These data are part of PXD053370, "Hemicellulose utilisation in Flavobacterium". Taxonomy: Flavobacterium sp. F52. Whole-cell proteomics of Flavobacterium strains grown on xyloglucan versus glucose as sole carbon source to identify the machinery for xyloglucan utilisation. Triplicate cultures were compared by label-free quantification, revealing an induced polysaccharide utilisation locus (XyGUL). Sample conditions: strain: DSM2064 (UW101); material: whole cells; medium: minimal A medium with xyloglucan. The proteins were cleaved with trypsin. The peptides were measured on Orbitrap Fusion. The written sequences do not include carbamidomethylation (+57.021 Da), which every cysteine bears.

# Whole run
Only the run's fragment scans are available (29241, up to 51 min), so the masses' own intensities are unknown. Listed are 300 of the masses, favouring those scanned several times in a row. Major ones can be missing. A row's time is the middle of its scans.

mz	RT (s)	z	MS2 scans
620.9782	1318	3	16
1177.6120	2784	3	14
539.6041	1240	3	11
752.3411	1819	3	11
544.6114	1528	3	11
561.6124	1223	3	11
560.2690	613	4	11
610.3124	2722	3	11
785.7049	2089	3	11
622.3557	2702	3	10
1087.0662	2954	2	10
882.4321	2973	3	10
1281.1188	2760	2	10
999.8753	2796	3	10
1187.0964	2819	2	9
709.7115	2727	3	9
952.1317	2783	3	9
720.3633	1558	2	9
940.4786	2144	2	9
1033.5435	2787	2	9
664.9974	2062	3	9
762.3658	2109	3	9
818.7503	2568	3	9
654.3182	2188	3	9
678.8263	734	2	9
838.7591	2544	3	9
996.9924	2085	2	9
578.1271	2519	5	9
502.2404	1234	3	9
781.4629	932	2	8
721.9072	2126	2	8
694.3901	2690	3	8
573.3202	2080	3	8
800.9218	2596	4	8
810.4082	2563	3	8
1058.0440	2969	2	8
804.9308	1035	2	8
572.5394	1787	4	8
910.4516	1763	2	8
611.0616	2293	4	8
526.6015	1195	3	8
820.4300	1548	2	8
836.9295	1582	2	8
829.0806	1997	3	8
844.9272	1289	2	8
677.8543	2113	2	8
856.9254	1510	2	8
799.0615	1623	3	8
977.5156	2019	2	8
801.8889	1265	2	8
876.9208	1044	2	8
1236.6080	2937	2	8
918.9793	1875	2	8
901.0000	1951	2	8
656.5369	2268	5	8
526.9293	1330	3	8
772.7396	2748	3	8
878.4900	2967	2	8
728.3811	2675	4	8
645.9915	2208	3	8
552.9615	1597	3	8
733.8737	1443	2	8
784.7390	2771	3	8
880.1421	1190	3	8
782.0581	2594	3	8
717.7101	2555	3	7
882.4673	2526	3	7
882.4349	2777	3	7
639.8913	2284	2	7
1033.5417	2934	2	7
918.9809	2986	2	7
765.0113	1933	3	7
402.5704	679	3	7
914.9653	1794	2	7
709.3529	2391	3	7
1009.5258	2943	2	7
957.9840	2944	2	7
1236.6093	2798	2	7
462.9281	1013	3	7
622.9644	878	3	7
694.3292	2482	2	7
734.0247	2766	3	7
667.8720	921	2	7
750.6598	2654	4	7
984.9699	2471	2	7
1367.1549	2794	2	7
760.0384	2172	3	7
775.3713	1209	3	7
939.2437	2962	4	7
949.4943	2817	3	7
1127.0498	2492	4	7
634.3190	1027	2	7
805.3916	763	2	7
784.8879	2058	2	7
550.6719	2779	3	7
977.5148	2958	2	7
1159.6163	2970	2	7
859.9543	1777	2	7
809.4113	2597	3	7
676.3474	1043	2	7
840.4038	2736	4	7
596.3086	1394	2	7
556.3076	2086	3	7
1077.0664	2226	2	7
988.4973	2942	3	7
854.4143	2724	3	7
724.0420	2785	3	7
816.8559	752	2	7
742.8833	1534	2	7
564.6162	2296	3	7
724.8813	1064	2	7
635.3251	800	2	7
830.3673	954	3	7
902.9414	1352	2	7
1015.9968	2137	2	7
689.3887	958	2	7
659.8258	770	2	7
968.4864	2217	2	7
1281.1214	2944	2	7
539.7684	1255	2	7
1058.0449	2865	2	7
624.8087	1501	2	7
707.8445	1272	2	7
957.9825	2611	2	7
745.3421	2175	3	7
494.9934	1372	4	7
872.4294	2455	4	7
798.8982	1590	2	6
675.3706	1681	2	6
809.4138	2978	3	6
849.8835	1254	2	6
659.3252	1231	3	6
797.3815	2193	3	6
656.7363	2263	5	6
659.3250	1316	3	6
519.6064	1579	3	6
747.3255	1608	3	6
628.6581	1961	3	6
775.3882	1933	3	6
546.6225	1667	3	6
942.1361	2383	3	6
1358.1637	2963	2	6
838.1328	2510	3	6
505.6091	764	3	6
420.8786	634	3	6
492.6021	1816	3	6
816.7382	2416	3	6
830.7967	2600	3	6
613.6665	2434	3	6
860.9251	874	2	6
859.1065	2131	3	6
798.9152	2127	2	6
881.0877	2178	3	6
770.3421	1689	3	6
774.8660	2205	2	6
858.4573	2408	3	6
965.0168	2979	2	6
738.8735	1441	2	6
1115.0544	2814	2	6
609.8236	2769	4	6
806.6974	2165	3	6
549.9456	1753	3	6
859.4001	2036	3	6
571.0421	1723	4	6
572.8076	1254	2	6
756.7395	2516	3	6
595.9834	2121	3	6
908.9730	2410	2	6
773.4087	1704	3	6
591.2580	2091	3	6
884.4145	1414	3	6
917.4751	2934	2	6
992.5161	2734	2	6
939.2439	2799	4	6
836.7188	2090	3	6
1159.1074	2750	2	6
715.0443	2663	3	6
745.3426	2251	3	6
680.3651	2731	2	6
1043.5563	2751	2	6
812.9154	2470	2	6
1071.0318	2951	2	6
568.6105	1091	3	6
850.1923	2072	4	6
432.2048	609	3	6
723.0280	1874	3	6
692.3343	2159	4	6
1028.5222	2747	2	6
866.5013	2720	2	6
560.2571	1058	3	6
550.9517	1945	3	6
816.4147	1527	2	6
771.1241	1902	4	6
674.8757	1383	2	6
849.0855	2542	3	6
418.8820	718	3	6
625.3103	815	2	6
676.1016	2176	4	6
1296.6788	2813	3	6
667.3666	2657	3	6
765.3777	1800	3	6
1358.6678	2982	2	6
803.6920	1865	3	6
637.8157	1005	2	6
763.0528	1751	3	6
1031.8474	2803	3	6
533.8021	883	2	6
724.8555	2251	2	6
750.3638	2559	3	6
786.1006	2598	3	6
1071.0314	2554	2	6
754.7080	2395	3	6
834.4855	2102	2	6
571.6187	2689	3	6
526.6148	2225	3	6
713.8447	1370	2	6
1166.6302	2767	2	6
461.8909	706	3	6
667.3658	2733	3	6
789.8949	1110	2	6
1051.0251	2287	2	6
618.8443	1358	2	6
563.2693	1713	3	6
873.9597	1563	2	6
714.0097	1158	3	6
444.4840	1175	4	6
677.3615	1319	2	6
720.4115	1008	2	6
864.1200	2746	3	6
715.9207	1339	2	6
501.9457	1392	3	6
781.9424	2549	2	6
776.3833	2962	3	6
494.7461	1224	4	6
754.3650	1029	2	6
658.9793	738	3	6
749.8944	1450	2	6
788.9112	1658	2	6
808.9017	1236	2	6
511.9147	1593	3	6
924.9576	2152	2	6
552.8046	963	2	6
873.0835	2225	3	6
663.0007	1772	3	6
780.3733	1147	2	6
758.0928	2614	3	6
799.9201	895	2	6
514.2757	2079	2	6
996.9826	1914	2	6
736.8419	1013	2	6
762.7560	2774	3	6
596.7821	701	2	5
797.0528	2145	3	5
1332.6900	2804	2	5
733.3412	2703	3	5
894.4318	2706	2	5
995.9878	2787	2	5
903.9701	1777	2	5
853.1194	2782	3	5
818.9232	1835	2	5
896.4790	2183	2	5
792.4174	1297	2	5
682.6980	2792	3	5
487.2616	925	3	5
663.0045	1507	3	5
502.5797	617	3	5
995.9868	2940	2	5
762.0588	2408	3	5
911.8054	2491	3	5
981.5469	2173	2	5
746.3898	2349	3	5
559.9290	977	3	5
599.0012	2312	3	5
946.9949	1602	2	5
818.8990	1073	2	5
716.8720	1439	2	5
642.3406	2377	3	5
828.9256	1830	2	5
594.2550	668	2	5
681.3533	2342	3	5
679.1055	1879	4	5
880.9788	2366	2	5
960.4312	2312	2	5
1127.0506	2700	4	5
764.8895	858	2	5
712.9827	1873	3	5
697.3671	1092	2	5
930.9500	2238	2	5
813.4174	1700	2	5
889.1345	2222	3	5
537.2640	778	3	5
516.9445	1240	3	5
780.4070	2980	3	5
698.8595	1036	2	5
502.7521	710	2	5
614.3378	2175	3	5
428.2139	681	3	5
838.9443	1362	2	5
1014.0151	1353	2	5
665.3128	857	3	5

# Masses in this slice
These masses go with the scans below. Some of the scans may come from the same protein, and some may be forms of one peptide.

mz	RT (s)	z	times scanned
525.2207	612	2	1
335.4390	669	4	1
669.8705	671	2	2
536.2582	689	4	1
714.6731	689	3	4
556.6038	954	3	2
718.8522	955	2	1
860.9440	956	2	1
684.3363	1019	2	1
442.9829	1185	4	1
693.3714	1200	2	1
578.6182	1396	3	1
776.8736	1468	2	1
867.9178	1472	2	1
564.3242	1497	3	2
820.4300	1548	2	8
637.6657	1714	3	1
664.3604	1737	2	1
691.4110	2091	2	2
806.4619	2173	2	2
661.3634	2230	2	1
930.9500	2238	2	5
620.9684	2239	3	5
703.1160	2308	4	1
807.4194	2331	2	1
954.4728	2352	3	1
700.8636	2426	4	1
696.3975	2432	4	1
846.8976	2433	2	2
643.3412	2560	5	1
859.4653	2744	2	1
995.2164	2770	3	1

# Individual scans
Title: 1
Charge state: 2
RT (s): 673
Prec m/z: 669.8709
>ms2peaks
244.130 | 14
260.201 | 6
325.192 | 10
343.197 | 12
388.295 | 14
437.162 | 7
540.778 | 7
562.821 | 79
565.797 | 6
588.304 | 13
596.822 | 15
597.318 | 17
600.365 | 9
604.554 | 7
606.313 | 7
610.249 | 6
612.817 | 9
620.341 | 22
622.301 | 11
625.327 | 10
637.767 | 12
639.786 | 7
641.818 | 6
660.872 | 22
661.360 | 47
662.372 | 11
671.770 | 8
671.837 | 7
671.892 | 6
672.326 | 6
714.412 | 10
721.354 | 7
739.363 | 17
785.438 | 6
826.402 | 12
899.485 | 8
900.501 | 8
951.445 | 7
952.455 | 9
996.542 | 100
First choice: VDKPNANPDKIK, 0.99
Assigned peaks:
y9+ 996.542
y10++ 562.821
p-NH3++ 661.360
y11++ 620.341
p-H2O++ 660.872
b7+ 739.363
b11++ 596.822
y3+ 388.295
b11-NH3++ 588.304
b3+ 343.197
b6+ 625.327
y6+ 714.412
b3-H2O+ 325.192
y5+ 600.365
b9+ isotope 952.455
y8+ 899.485
b7-H2O+ 721.354
b9+ 951.445
y2+ 260.201
y7+ 785.438

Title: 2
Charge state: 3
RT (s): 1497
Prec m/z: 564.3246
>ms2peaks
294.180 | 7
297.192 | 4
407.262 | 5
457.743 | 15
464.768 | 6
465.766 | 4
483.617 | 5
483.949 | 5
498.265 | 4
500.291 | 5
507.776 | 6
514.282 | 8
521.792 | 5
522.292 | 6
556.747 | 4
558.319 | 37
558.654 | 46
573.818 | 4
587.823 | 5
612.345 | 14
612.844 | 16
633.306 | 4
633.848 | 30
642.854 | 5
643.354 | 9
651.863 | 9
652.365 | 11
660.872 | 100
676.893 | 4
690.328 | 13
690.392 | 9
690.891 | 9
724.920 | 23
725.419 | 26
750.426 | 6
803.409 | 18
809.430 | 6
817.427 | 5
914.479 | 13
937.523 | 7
First choice: EIKPPRPLTHDLFK, 0.90
Assigned peaks:
y11++ 660.872
p-NH3+++ 558.654
p-H2O+++ 558.319
b11-H2O++ 633.848
y12++ isotope 725.419
y12++ 724.920
y10++ isotope 612.844
y10++ 612.345
y11-NH3++ 652.365
b12-H2O++ isotope 690.891
y11-H2O++ 651.863
b12-H2O++ 690.392
y2+ 294.180
y4+ 522.292
y3+ 407.262
y12+++ isotope 483.949
y12+++ 483.617
b11++ 642.854

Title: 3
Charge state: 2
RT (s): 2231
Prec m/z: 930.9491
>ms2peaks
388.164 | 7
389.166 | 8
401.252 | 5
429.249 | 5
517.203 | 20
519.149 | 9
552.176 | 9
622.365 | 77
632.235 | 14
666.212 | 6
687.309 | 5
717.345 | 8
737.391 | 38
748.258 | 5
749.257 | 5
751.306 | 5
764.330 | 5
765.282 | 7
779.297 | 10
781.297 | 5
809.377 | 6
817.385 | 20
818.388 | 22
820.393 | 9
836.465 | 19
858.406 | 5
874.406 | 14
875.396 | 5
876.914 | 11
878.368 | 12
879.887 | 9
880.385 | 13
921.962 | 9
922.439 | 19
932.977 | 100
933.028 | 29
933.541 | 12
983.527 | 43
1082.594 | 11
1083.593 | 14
First choice: INCEDFVFVDPQHLK, 0.99
Assigned peaks:
y5+ 622.365
y8+ 983.527
y6+ 737.391
b4+ 517.203
y13++ 817.385
y7+ 836.465
p-NH3++ 922.439
y14++ 874.406
y9+ isotope 1083.593
b5+ 632.235
b7+ 878.368
y9+ 1082.594
b6+ 779.297
int NCED 519.149
int CEDF 552.176
b3+ 388.164
a6+ 751.306

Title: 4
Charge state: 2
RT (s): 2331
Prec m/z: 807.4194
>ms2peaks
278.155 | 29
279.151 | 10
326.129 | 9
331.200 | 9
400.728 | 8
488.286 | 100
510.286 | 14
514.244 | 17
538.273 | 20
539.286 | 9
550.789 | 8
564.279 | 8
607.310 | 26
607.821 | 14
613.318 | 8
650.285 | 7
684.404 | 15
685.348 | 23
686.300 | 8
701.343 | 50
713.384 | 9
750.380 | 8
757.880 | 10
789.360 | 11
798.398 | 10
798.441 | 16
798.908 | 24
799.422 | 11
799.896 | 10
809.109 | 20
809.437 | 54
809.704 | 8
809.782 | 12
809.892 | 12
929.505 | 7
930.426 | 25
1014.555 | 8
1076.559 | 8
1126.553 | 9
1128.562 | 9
First choice: VIGMHFMNPVPIMK, 0.99
Assigned peaks:
y4+ 488.286
y12++ 701.343
y2+ 278.155
y10++ 607.310
b8+ 930.426
p-NH3++ 798.908
b6+ 685.348
b5+ 538.273
b9++ 514.244
y7+ 798.441
y6+ 684.404
a5+ 510.286
y13++ 757.880
p-H2O++ 798.398
b10+ 1126.553
y9+ 1076.559
y8+ 929.505

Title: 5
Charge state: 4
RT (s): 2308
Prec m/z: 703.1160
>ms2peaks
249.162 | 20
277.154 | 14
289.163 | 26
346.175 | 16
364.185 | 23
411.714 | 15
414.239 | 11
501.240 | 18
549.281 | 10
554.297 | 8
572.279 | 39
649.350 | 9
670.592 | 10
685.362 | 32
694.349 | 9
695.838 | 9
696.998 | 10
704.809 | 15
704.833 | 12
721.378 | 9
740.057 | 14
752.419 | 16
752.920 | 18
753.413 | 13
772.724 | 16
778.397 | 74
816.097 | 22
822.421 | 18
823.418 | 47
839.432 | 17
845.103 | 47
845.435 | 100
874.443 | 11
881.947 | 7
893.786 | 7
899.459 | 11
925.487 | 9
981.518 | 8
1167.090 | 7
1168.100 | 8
First choice: LYSIN[+0.9840]GQSDQAKPSVLTALHLAPDNR, 0.95
Assigned peaks:
y24+++ isotope 845.435
y22+++ 778.397
y24+++ 845.103
y5+ 572.279
y6+ 685.362
y2+ 289.163
b3+ 364.185
y23+++ 816.097
a2+ 249.162
y4+ 501.240
y14++ isotope 752.920
y7+ 822.421
y14++ 752.419
b3-H2O+ 346.175
y7++ 411.714
b2+ 277.154
y21+++ 740.057
y25+++ 899.459
y18+++ 649.350
y10++ 554.297
y22++ 1167.090

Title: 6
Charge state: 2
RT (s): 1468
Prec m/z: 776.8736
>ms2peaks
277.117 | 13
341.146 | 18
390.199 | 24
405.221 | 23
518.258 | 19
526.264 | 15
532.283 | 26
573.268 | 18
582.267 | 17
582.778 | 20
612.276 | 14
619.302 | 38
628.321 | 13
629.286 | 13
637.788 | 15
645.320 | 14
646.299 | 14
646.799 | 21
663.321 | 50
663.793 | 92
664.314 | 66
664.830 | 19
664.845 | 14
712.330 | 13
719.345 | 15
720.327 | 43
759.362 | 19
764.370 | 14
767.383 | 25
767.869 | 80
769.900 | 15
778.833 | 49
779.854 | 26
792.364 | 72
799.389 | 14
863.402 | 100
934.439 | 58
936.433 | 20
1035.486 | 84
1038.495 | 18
First choice: LFEQTAAEMQTQR, 0.99
Assigned peaks:
y7+ 863.402
y9+ 1035.486
p-H2O++ 767.869
y6+ 792.364
y8+ 934.439
y5+ 663.321
y12++ 720.327
b5+ 619.302
y4+ 532.283
b3+ 390.199
y11++ 646.799
b4+ 518.258
y10-H2O++ 573.268
y10++ 582.267
y11-H2O++ 637.788
y5-H2O+ 645.320
y5-NH3+ 646.299
int FE 277.117

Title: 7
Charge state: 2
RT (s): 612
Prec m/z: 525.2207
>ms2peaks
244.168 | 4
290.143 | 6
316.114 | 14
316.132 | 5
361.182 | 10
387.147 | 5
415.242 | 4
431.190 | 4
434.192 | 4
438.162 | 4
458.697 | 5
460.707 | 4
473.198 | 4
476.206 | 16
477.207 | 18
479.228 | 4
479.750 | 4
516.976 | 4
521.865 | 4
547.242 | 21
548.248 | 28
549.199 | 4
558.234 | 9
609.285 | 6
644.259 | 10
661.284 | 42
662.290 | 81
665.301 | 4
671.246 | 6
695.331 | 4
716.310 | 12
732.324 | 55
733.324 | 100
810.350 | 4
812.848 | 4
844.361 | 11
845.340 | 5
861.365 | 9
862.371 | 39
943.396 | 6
First choice: no confident match

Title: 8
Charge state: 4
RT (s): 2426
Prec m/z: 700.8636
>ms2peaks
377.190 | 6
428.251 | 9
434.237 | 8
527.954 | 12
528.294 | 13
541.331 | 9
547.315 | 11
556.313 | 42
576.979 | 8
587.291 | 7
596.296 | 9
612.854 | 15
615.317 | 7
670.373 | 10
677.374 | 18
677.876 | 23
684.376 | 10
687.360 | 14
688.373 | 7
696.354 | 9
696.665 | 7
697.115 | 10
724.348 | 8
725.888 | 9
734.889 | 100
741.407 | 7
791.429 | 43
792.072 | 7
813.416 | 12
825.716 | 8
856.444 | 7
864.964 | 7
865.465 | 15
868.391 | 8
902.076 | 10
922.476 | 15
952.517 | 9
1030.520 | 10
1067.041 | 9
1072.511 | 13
First choice: AKDILEADTDFIDEIGLKEHLSATR, 0.99
Assigned peaks:
y13++ 734.889
y14++ 791.429
y10++ 556.313
y12++ isotope 677.876
y12++ 677.374
y16++ 922.476
y11++ 612.854
y15++ isotope 865.465
b10+ 1072.511
y7+ 813.416
y14+++ 527.954
y5+ 547.315
y18++ 1030.520
y6+ 684.376
b6+ 670.373
b5+ 541.331
b4+ 428.251
y13-H2O++ 725.888
p-H2O++++ 696.354
y15+++ 576.979
b13++ 724.348
y4+ 434.237
y16+++ 615.317
y15++ 864.964
b7+ 741.407
b8+ 856.444

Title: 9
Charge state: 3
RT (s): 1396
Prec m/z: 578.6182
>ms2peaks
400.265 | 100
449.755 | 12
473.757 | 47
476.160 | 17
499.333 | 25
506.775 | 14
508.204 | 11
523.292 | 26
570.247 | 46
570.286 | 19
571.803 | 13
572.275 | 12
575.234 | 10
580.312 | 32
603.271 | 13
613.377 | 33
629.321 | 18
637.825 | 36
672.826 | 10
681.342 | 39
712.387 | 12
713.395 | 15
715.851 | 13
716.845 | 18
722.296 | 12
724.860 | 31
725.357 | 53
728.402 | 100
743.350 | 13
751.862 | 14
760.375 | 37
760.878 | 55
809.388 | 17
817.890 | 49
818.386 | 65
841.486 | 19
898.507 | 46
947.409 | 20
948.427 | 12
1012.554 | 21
First choice: VDASSDFNGIDNVPKR, 0.99
Assigned peaks:
y6+ 728.402
y3+ 400.265
y15++ isotope 818.386
y14++ isotope 760.878
y13++ isotope 725.357
y15++ 817.890
y8+ 898.507
y12++ 681.342
y14++ 760.375
y11++ 637.825
y5+ 613.377
y10++ 580.312
y13++ 724.860
y4+ 499.333
y9+ 1012.554
y7+ 841.486
y9++ 506.775
y14-NH3++ 751.862
y13-H2O++ 715.851
y10-NH3++ 571.803
y8++ 449.755
b7+ 722.296
y12-NH3++ 672.826
b6+ 575.234

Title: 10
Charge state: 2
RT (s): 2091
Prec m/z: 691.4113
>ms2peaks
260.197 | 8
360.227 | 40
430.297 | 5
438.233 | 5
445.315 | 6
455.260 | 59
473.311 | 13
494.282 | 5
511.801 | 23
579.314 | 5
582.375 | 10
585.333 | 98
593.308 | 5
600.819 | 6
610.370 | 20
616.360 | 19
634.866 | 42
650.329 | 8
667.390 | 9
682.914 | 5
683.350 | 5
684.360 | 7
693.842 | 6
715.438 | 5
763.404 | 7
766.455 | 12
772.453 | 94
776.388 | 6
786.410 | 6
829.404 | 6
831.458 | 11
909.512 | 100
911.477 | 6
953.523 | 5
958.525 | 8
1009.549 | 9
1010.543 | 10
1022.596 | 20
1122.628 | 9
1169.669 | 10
First choice: IVFIHGVGEGILK, 0.99
Assigned peaks:
y9+ 909.512
y11++ 585.333
y8+ 772.453
y9++ 455.260
y12++ 634.866
b3+ 360.227
y10++ 511.801
b5+ 610.370
y10+ 1022.596
y6+ 616.360
b4+ 473.311
b7+ 766.455
y11+ 1169.669
a5+ 582.375
b11+ 1122.628
b6+ 667.390
b10+ 1009.549
y2+ 260.197
a4+ 445.315
y4+ 430.297
y7+ 715.438

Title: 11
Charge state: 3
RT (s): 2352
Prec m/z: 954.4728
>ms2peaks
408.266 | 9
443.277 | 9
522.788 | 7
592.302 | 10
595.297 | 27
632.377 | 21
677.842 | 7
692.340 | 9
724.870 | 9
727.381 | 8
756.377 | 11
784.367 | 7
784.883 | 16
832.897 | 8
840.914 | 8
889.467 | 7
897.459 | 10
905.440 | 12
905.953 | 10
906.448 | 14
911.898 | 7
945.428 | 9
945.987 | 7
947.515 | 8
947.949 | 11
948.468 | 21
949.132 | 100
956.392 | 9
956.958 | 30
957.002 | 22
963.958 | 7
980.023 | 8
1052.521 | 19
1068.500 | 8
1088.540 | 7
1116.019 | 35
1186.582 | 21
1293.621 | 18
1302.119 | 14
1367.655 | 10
First choice: KFTDQADYVILGTGYHYQEPQFLK, 0.90
Assigned peaks:
y9++ 595.297
y5+ 632.377
p-H2O+++ 948.468
y8+ 1052.521
y22++ 1293.621
b16++ 905.440
y15++ 897.459
y14++ 840.914
b9+ 1068.500
y13++ 784.367
y7+ 889.467

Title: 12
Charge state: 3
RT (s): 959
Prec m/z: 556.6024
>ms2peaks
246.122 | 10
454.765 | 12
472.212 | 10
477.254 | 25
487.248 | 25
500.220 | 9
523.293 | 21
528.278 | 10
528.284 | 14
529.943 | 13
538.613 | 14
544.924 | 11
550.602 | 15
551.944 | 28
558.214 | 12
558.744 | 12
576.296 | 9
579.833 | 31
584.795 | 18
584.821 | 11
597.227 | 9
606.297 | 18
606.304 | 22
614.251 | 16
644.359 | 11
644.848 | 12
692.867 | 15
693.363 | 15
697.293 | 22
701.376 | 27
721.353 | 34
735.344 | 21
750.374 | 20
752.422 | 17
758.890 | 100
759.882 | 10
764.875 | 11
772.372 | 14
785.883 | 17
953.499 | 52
First choice: PESWNTPSGPKPENK, 0.90
Assigned peaks:
y9+ 953.499
y13++ 721.353
y9++ 477.254
y4+ 487.248
b6-H2O+ 697.293
y11++ 584.795
y14++ 785.883
b5+ 614.251
p-H2O+++ 550.602
b4+ 500.220
b5-NH3+ 597.227

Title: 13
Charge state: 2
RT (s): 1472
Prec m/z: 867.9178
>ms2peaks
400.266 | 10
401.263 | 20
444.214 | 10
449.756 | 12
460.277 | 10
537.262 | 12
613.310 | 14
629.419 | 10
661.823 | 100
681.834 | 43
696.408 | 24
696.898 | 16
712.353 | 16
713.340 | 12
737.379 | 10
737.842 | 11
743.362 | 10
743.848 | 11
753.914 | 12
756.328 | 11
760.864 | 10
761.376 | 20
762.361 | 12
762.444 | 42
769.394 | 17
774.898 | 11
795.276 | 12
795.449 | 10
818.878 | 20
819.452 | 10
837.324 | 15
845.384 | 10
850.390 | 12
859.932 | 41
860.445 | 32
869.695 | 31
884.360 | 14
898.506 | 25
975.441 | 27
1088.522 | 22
First choice: VDASSDFN[+0.9840]GIDNVPKR, 0.25
Assigned peaks:
y12++ 681.834
y8+ 898.506
b8+ 837.324
y8++ 449.756
y14++ 760.864
y3+ 400.266

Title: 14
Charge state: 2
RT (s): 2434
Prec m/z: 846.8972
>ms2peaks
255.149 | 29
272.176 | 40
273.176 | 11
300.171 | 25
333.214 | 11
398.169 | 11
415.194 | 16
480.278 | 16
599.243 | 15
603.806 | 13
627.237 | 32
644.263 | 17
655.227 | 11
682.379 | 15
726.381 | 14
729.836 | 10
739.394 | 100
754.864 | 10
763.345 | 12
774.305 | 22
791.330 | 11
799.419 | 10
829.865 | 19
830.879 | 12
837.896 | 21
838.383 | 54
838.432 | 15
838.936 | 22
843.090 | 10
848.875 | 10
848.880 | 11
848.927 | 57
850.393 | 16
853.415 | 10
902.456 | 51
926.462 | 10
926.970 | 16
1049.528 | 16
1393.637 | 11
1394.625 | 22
First choice: WLDNDFYGTTFSVK, 0.99
Assigned peaks:
y7+ 739.394
p-NH3++ 838.383
y8+ 902.456
a2+ 272.176
b5-NH3+ 627.237
b2+ 300.171
b6-NH3+ 774.305
p-H2O++ 837.896
b5+ 644.263
y9+ 1049.528
y4+ 480.278
b3+ 415.194
y6+ 682.379
y3+ 333.214
b6+ 791.330

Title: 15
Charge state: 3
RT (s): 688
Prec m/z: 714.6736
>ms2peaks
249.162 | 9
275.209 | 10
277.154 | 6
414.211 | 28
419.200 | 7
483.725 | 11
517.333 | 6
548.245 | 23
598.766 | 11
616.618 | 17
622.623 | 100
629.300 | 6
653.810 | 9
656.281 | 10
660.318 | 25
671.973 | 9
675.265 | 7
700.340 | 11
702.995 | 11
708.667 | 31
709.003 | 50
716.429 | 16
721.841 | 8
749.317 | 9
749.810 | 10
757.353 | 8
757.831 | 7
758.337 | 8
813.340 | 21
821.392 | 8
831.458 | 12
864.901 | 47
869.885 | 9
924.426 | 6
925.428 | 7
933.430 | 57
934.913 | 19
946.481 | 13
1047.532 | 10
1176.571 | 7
First choice: YLHSQAHEETDDAQIEKK, 0.99
Assigned peaks:
y16+++ 622.623
y16++ 933.430
p-NH3+++ 709.003
y15++ 864.901
p-H2O+++ 708.667
b3+ 414.211
y17+++ 660.318
b9++ 548.245
b14++ 813.340
y6+ 716.429
y8+ 946.481
y7+ 831.458
b10++ 598.766
b8++ 483.725
b6+ 700.340
b11++ 656.281
y9+ 1047.532
y2+ 275.209
b13++ 749.317
b15++ 869.885
a2+ 249.162
y13++ 757.353
y14++ 821.392
y12++ 721.841
y10+ 1176.571
b7++ 419.200
b2+ 277.154
y16-H2O++ 924.426
y4+ 517.333
b5+ 629.300

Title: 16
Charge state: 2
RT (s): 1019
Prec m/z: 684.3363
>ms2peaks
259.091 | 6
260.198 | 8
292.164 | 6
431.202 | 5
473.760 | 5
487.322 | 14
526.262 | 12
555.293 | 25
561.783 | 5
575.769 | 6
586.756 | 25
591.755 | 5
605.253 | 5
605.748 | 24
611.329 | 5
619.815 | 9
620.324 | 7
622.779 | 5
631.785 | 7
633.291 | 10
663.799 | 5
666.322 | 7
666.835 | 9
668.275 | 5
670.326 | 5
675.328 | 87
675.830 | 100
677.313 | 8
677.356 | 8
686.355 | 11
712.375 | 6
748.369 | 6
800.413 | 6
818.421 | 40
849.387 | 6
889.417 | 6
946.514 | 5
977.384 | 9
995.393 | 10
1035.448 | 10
First choice: EEYKTDDNLIK, 0.99
Assigned peaks:
p-NH3++ 675.830
p-H2O++ 675.328
y7+ 818.421
y9++ 555.293
y4+ 487.322
b8+ 995.393
b5-H2O+ 633.291
y10++ 619.815
b8-H2O+ 977.384
y2+ 260.198
y7-H2O+ 800.413
b2+ 259.091
int YK 292.164
y8++ 473.760
y8+ 946.514

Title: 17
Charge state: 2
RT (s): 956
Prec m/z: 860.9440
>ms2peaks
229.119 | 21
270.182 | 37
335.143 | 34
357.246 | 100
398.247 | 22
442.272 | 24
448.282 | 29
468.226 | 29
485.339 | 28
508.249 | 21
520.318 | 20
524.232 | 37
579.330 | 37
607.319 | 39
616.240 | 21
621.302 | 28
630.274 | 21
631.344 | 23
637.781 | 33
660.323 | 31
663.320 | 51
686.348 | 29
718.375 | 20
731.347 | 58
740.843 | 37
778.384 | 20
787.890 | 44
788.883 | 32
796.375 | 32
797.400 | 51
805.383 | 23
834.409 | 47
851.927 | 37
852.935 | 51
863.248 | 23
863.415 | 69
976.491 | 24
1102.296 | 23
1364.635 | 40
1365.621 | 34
First choice: SRNQYEEISEKPLK, 0.90
Assigned peaks:
y3+ 357.246
b12++ 731.347
b13++ 787.890
b11+ 1364.635
b4-H2O+ 468.226
y4+ 485.339

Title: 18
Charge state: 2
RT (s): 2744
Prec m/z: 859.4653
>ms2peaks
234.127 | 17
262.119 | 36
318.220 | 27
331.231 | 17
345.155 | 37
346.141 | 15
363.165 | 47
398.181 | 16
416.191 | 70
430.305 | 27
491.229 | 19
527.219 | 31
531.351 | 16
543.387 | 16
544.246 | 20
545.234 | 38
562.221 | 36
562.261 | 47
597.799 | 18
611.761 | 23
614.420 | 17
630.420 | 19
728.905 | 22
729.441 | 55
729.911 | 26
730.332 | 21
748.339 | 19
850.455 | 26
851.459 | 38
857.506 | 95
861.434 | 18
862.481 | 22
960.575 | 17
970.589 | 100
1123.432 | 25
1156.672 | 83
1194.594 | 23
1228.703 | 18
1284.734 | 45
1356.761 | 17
First choice: NFTAGAWLQDALLGLK, 0.99
Assigned peaks:
y9+ 970.589
y8+ 857.506
y10+ 1156.672
b4-H2O+ 416.191
y7+ 729.441
b6+ 562.261
b3+ 363.165
y12+ 1284.734
b6-NH3+ 545.234
b3-H2O+ 345.155
b2+ 262.119
y4+ 430.305
p-H2O++ 850.455
y14++ 728.905
b7-H2O+ 730.332
b6-H2O+ 544.246
b5+ 491.229
b7+ 748.339
b8+ 861.434
a2+ 234.127
y6+ 614.420
y5+ 543.387
b3-NH3+ 346.141

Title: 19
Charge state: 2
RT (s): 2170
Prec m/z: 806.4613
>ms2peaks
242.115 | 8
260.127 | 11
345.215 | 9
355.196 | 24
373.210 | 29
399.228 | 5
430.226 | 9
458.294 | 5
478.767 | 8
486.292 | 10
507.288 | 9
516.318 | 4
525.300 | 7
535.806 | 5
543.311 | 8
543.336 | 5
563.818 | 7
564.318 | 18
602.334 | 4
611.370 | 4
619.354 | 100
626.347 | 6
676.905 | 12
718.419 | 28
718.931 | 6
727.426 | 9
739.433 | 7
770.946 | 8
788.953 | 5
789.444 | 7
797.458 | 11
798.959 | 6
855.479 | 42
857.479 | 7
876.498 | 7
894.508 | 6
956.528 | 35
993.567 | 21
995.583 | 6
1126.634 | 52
First choice: ASTLIGLTHVPAYIR, 0.99
Assigned peaks:
y5+ 619.354
y10+ 1126.634
y7+ 855.479
y8+ 956.528
b4+ 373.210
y6+ 718.419
b4-H2O+ 355.196
b10+ 993.567
y12++ 676.905
p-H2O++ 797.458
b3+ 260.127
b5+ 486.292
y13++ 727.426
b6+ 543.311
b3-H2O+ 242.115
y14++ 770.946
y8++ 478.767
b9-H2O+ 876.498
b8-H2O+ 739.433
b6-H2O+ 525.300
y10++ 563.818
b9+ 894.508
a5+ 458.294
y5-NH3+ 602.334

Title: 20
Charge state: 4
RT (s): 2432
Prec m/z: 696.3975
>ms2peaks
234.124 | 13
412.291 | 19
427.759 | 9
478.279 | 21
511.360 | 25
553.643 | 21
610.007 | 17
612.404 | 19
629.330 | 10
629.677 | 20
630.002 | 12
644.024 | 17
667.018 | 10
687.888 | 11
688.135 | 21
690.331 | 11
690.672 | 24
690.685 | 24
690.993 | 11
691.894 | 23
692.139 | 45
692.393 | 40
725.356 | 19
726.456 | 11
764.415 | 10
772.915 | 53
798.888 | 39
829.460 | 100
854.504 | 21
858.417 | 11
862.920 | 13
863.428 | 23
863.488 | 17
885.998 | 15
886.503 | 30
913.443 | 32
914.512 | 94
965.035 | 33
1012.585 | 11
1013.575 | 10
First choice: KIGIVTNQTGILSDKTHLVDFLLEK, 0.90
Assigned peaks:
y14++ 829.460
y16++ 914.512
y13++ 772.915
p-NH3++++ 692.139
p-NH3++++ isotope 692.393
y17++ 965.035
y15++ isotope 886.503
b5+ 511.360
p-H2O++++ 691.894
b9++ 478.279
b8+ 854.504
b4+ 412.291
b6+ 612.404
y7+ 863.488
y16+++ 610.007
y15++ 885.998
b10+ 1012.585
b7+ 726.456
y6+ 764.415
b8++ 427.759

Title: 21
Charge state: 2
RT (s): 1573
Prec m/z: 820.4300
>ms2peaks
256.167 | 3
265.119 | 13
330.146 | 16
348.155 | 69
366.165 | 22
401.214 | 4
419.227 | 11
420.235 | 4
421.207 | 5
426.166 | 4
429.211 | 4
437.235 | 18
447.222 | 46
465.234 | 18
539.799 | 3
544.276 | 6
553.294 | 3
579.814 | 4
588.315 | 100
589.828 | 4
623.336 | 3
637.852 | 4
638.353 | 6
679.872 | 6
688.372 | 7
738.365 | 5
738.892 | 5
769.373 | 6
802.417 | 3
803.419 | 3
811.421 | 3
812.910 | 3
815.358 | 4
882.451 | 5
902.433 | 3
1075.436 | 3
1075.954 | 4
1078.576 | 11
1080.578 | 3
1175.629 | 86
First choice: YTTVPPVITDDYKK, 0.99
Assigned peaks:
y10++ 588.315
y10+ 1175.629
b3-H2O+ 348.155
b4-H2O+ 447.222
b3+ 366.165
b4+ 465.234
b2+ 265.119
y9+ 1078.576
y12++ 688.372
b5-H2O+ 544.276
y12-NH3++ 679.872
y6+ 769.373
y7+ 882.451
y13++ 738.892
b13-H2O++ 738.365
y10-NH3++ 579.814
y11++ 637.852
y9++ 539.799
p-H2O++ 811.421
y4+ 553.294
int PPVITD 623.336

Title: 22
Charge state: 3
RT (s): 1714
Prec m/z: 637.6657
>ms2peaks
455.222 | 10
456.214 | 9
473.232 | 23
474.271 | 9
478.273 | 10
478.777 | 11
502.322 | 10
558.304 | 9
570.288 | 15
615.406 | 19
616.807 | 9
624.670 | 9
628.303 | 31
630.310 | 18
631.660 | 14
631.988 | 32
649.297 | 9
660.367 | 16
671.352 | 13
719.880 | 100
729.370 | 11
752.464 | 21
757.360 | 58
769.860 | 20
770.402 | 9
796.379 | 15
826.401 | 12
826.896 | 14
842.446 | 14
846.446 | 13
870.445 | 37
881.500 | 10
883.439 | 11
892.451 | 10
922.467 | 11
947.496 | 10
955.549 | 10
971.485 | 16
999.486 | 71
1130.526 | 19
First choice: KNETPPEAYEHLELLK, 0.99
Assigned peaks:
y12++ 719.880
p-NH3+++ 631.988
b4+ 473.232
y6+ 752.464
b13++ 769.860
y5+ 615.406
b5+ 570.288
b7+ 796.379
b14++ isotope 826.896
p-H2O+++ 631.660
y11++ 671.352
b14++ 826.401
y15-NH3++ 883.439
b4-H2O+ 455.222
y7+ 881.500
y4+ 502.322
y13++ 770.402
b4-NH3+ 456.214
y9++ 558.304

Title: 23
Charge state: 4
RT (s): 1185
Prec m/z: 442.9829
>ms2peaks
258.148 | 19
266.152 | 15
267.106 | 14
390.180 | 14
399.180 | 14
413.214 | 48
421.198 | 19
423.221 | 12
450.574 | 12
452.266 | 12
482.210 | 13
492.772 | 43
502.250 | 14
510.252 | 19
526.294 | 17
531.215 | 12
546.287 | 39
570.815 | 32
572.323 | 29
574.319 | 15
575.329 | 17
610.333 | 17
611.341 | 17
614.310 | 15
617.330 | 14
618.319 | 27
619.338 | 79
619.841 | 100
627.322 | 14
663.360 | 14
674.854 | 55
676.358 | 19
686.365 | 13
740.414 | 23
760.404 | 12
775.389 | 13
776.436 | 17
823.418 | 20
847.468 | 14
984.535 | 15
First choice: MTGLEPGVHAIHIHEK, 0.99
Assigned peaks:
y11++ isotope 619.841
y11++ 619.338
y12-H2O++ 674.854
y3+ 413.214
y8++ 492.772
y10++ 570.815
y13++ 740.414
y2-H2O+ 258.148
int PGVHAI 575.329
y6+ 776.436
y4+ 526.294
y11-H2O++ 610.333
y8+ 984.535
int HE 267.106
y7+ 847.468
y5+ 663.360
y14-NH3++ 760.404

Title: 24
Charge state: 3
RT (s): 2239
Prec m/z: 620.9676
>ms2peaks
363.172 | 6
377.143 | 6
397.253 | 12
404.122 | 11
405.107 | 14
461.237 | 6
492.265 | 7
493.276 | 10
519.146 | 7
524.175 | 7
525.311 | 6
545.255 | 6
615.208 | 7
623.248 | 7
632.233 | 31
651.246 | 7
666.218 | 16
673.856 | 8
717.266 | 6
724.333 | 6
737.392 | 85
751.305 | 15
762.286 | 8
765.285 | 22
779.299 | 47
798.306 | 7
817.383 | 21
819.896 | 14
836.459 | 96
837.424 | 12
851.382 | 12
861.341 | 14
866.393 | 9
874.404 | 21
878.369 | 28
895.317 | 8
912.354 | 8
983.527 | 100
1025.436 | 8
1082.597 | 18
Same neutral mass as scan 3, at another charge and at about the same time. The peaks in common include that scan's b6+, b7+, y6+, y7+, y8+, y9+, y13++ and y14++.
First choice: INCEDFVFVDPQHLK, 0.99
Assigned peaks:
y8+ 983.527
y7+ 836.459
y6+ 737.392
b6+ 779.299
b5+ 632.233
b7+ 878.369
y13++ 817.383
y14++ 874.404
y9+ 1082.597
a6+ 751.305
b7-NH3+ 861.341
int CED 405.107
y3+ 397.253
int NCE 404.122
int FVFV 493.276
b8+ 1025.436
int NCED 519.146
y8++ 492.265
b5-NH3+ 615.208
y4+ 525.311
y13+++ 545.255
int VFVD 461.237

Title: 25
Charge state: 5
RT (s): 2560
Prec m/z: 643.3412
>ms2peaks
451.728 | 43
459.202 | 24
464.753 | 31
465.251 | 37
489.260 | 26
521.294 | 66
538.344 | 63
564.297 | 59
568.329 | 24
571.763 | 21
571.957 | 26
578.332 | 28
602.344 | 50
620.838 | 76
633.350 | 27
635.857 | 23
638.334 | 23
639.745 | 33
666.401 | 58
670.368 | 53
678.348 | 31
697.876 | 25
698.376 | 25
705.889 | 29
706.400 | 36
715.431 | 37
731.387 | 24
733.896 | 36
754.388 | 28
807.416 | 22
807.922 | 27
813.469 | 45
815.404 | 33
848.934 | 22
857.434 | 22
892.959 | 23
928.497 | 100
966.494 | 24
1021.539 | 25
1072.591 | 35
First choice: QTTSDNKVEIRPLFTAQEIIDFQHLIR, 0.60
Assigned peaks:
y7+ 928.497
y8++ 521.294
y4+ 538.344
y5+ 666.401
y6+ 813.469
p-H2O^5 639.745
y7++ 464.753
y10-H2O++ 633.350
y11-NH3++ isotope 698.376
y11-NH3++ 697.876
b16-NH3++ 892.959
b15-NH3++ 857.434

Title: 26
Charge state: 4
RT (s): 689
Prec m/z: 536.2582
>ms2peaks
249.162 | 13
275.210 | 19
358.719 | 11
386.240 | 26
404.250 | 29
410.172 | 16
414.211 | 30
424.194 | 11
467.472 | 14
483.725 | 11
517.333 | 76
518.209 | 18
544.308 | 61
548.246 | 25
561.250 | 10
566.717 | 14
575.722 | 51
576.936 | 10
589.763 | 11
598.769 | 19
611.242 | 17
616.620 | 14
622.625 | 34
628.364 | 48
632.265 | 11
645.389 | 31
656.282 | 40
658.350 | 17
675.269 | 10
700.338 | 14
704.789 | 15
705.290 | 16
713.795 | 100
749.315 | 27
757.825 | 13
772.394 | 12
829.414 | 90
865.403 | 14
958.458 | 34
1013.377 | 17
Same neutral mass as scan 15, at another charge and at about the same time. The peaks in common include scan 15's b8++, b9++, b10++, b11++, b13++, y2+, y4+ and y16+++.
First choice: YLHSQAHEETDDAQIEKK, 0.99
Assigned peaks:
b12++ 713.795
y4+ 517.333
y5-NH3+ 628.364
b11++ 656.282
y16+++ 622.625
y5+ 645.389
b3+ 414.211
y3+ 404.250
b13++ 749.315
y3-H2O+ 386.240
b9++ 548.246
b10++ 598.769
y2+ 275.210
b12-NH3++ 705.290
b12-H2O++ 704.789
b6+ 700.338
a2+ 249.162
y6++ 358.719
b10-H2O++ 589.763
int HSQA 424.194
b8++ 483.725
y15+++ 576.936
Likely co-fragmented peptide: LEGNNPGGSVK, 2+, precursor 536.27. Ions: y6+ 544.308, y7+ 658.350, y8+ 772.394, y9+ 829.414, y10+ 958.458

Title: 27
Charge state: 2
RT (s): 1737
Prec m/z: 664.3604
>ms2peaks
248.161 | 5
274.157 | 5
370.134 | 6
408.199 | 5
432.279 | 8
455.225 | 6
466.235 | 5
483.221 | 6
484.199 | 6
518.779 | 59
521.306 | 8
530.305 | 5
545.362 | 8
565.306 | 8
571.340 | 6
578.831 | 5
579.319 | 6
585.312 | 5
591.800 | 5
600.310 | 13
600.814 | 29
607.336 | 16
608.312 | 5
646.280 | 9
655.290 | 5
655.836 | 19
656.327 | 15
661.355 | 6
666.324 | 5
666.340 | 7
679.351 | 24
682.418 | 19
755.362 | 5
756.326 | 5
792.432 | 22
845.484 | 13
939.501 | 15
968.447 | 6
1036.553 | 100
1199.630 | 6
First choice: KYPFLNVYQR, 0.99
Assigned peaks:
y8+ 1036.553
y8++ 518.779
y5+ 679.351
y6+ 792.432
y7+ 939.501
y9++ 600.310
y4+ 565.306
y3+ 466.235
b2-H2O+ 274.157
y9-NH3++ 591.800

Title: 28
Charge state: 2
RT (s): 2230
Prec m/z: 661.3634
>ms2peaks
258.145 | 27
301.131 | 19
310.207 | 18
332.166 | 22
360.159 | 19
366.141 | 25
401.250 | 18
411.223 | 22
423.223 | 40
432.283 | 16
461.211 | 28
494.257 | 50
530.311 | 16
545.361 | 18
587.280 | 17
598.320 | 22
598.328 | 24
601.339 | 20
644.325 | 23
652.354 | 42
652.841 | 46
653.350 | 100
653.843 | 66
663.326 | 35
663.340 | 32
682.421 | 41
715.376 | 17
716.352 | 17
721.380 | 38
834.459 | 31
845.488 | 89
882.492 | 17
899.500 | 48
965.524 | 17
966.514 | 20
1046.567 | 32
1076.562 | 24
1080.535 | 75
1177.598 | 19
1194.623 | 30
First choice: KLDMLNLAFEK, 0.99
Assigned peaks:
y9+ 1080.535
y4+ 494.257
b8+ 899.500
p-NH3++ 652.841
p-H2O++ 652.354
y3+ 423.223
y6+ 721.380
b9+ 1046.567
y7+ 834.459
y2-H2O+ 258.145
b5+ 601.339
int LDM 360.159
b6+ 715.376
y8+ 965.524

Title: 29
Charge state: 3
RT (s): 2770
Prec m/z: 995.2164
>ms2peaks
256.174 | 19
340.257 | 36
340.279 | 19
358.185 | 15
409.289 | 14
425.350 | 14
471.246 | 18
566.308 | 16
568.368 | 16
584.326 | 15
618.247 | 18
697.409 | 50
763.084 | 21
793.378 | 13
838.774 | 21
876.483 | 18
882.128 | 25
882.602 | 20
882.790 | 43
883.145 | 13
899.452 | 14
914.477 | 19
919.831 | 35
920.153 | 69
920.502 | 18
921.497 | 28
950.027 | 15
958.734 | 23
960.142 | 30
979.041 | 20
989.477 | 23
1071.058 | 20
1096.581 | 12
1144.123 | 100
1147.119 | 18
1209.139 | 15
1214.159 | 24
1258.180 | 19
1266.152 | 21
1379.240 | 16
First choice: LLILDEPFSGFDPVNANVIKDEILALK, 0.90
Assigned peaks:
y21++ 1144.123
b6+ 697.409
b3+ 340.257
y24+++ 882.128
y23++ 1266.152
int ILDE 471.246
y16++ 876.483
b5+ 568.368
y25++ 1379.240
y17++ 950.027

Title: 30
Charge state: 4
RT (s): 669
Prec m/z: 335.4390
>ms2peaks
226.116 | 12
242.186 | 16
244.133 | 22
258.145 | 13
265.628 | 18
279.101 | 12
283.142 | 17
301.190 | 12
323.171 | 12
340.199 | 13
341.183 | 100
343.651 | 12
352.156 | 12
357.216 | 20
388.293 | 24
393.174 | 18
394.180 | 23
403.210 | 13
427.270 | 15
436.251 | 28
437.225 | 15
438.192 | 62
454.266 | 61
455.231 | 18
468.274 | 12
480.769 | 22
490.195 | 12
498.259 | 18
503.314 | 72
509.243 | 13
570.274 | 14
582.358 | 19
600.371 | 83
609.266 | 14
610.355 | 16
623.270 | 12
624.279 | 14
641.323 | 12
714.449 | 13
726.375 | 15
First choice: VDKPNANPDKIK, 0.90
Assigned peaks:
int DKP 341.183
y5+ 600.371
y4+ 503.314
int PDKI 454.266
y3+ 388.293
int DKI 357.216
y5-H2O+ 582.358
int PNA 283.142
y2-H2O+ 242.186
int PNANPD 609.266
int KPN 340.199

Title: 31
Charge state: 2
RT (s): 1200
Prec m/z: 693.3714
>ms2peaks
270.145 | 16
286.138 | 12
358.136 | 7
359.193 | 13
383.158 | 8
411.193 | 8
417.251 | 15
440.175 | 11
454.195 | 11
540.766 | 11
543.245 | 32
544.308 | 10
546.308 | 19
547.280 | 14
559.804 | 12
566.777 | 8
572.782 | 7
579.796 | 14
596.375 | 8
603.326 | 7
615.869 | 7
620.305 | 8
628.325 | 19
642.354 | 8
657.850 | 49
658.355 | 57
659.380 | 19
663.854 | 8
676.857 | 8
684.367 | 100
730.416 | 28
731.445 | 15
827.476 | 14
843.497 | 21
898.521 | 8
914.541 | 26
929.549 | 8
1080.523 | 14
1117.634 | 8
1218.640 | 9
First choice: QNGKDLAELNKR, 0.90
Assigned peaks:
p-H2O++ 684.367
b5+ 543.245
y6+ 730.416
y7+ 843.497
y5+ 659.380
y3+ 417.251
y5-NH3+ 642.354
b4-NH3+ 411.193

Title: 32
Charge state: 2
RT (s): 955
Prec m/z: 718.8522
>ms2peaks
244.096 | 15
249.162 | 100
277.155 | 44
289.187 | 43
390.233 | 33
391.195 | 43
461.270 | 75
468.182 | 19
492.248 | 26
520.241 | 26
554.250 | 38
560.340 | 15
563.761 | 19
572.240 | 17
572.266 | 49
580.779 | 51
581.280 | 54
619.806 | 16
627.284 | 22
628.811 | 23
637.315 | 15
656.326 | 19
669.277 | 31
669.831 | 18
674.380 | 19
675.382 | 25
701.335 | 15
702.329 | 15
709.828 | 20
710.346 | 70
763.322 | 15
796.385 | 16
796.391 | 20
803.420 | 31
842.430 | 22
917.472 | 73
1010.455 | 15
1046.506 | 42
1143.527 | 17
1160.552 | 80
First choice: YINENENVATAAK, 0.99
Assigned peaks:
a2+ 249.162
y11+ 1160.552
y5+ 461.270
y9+ 917.472
p-NH3++ 710.346
y11++ isotope 581.280
y11++ 580.779
y11-NH3++ 572.266
b2+ 277.155
b3+ 391.195
y3+ 289.187
y10+ 1046.506
y4+ 390.233
y8+ 803.420
b4+ 520.241
y12-NH3++ 628.811
y7+ 674.380
y11-NH3+ 1143.527
y12++ 637.315
b6+ 763.322
y6+ 560.340

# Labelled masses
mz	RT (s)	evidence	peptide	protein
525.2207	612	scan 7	unknown	-
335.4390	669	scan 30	VDKPNANPDKIK	-
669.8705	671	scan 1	VDKPNANPDKIK	-
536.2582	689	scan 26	YLHSQAHEETDDAQIEKK	-
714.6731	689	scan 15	YLHSQAHEETDDAQIEKK	-
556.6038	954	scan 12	PESWNTPSGPKPENK	-
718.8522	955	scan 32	YINENENVATAAK	-
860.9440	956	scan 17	SRNQYEEISEKPLK	-
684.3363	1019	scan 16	EEYKTDDNLIK	Fe-S metabolism associated SufE (A0A444W2S8)
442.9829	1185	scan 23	MTGLEPGVHAIHIHEK	-
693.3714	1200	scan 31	QNGKDLAELNKR	-
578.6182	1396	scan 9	VDASSDFNGIDNVPKR	-
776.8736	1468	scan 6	LFEQTAAEMQTQR	-
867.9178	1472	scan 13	VDASSDFN[+0.9840]GIDNVPKR (only a guess)	-
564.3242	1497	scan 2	EIKPPRPLTHDLFK	UvrB/uvrC motif protein (A0AAC9GIK7)
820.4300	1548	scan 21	YTTVPPVITDDYKK	-
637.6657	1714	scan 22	KNETPPEAYEHLELLK	-
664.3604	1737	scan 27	KYPFLNVYQR	-
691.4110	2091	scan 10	IVFIHGVGEGILK	Smr domain protein (A0A444VTN3)
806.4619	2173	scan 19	ASTLIGLTHVPAYIR	-
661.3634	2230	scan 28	KLDMLNLAFEK	-
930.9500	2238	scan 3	INCEDFVFVDPQHLK	-
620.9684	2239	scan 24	INCEDFVFVDPQHLK	-
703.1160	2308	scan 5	LYSIN[+0.9840]GQSDQAKPSVLTALHLAPDNR	-
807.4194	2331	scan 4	VIGMHFMNPVPIMK	mmgB
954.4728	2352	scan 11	KFTDQADYVILGTGYHYQEPQFLK	-
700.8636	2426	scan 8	AKDILEADTDFIDEIGLKEHLSATR	Fe-S metabolism associated SufE (A0A444W2S8)
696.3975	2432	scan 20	KIGIVTNQTGILSDKTHLVDFLLEK	-
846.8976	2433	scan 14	WLDNDFYGTTFSVK	-
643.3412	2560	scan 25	QTTSDNKVEIRPLFTAQEIIDFQHLIR (uncertain)	-
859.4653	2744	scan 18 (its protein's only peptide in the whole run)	NFTAGAWLQDALLGLK	DUF3478 domain containing protein (A0A444VW45) (rests on one peptide)
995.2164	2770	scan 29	LLILDEPFSGFDPVNANVIKDEILALK	-

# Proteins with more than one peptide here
- Scans 8 and 16: 2 peptides of Fe-S metabolism associated SufE (NU08_0772, A0A444W2S8, Flavobacterium anhuiense). These scans cover residues 39-49 and 93-117 of its 141 residues.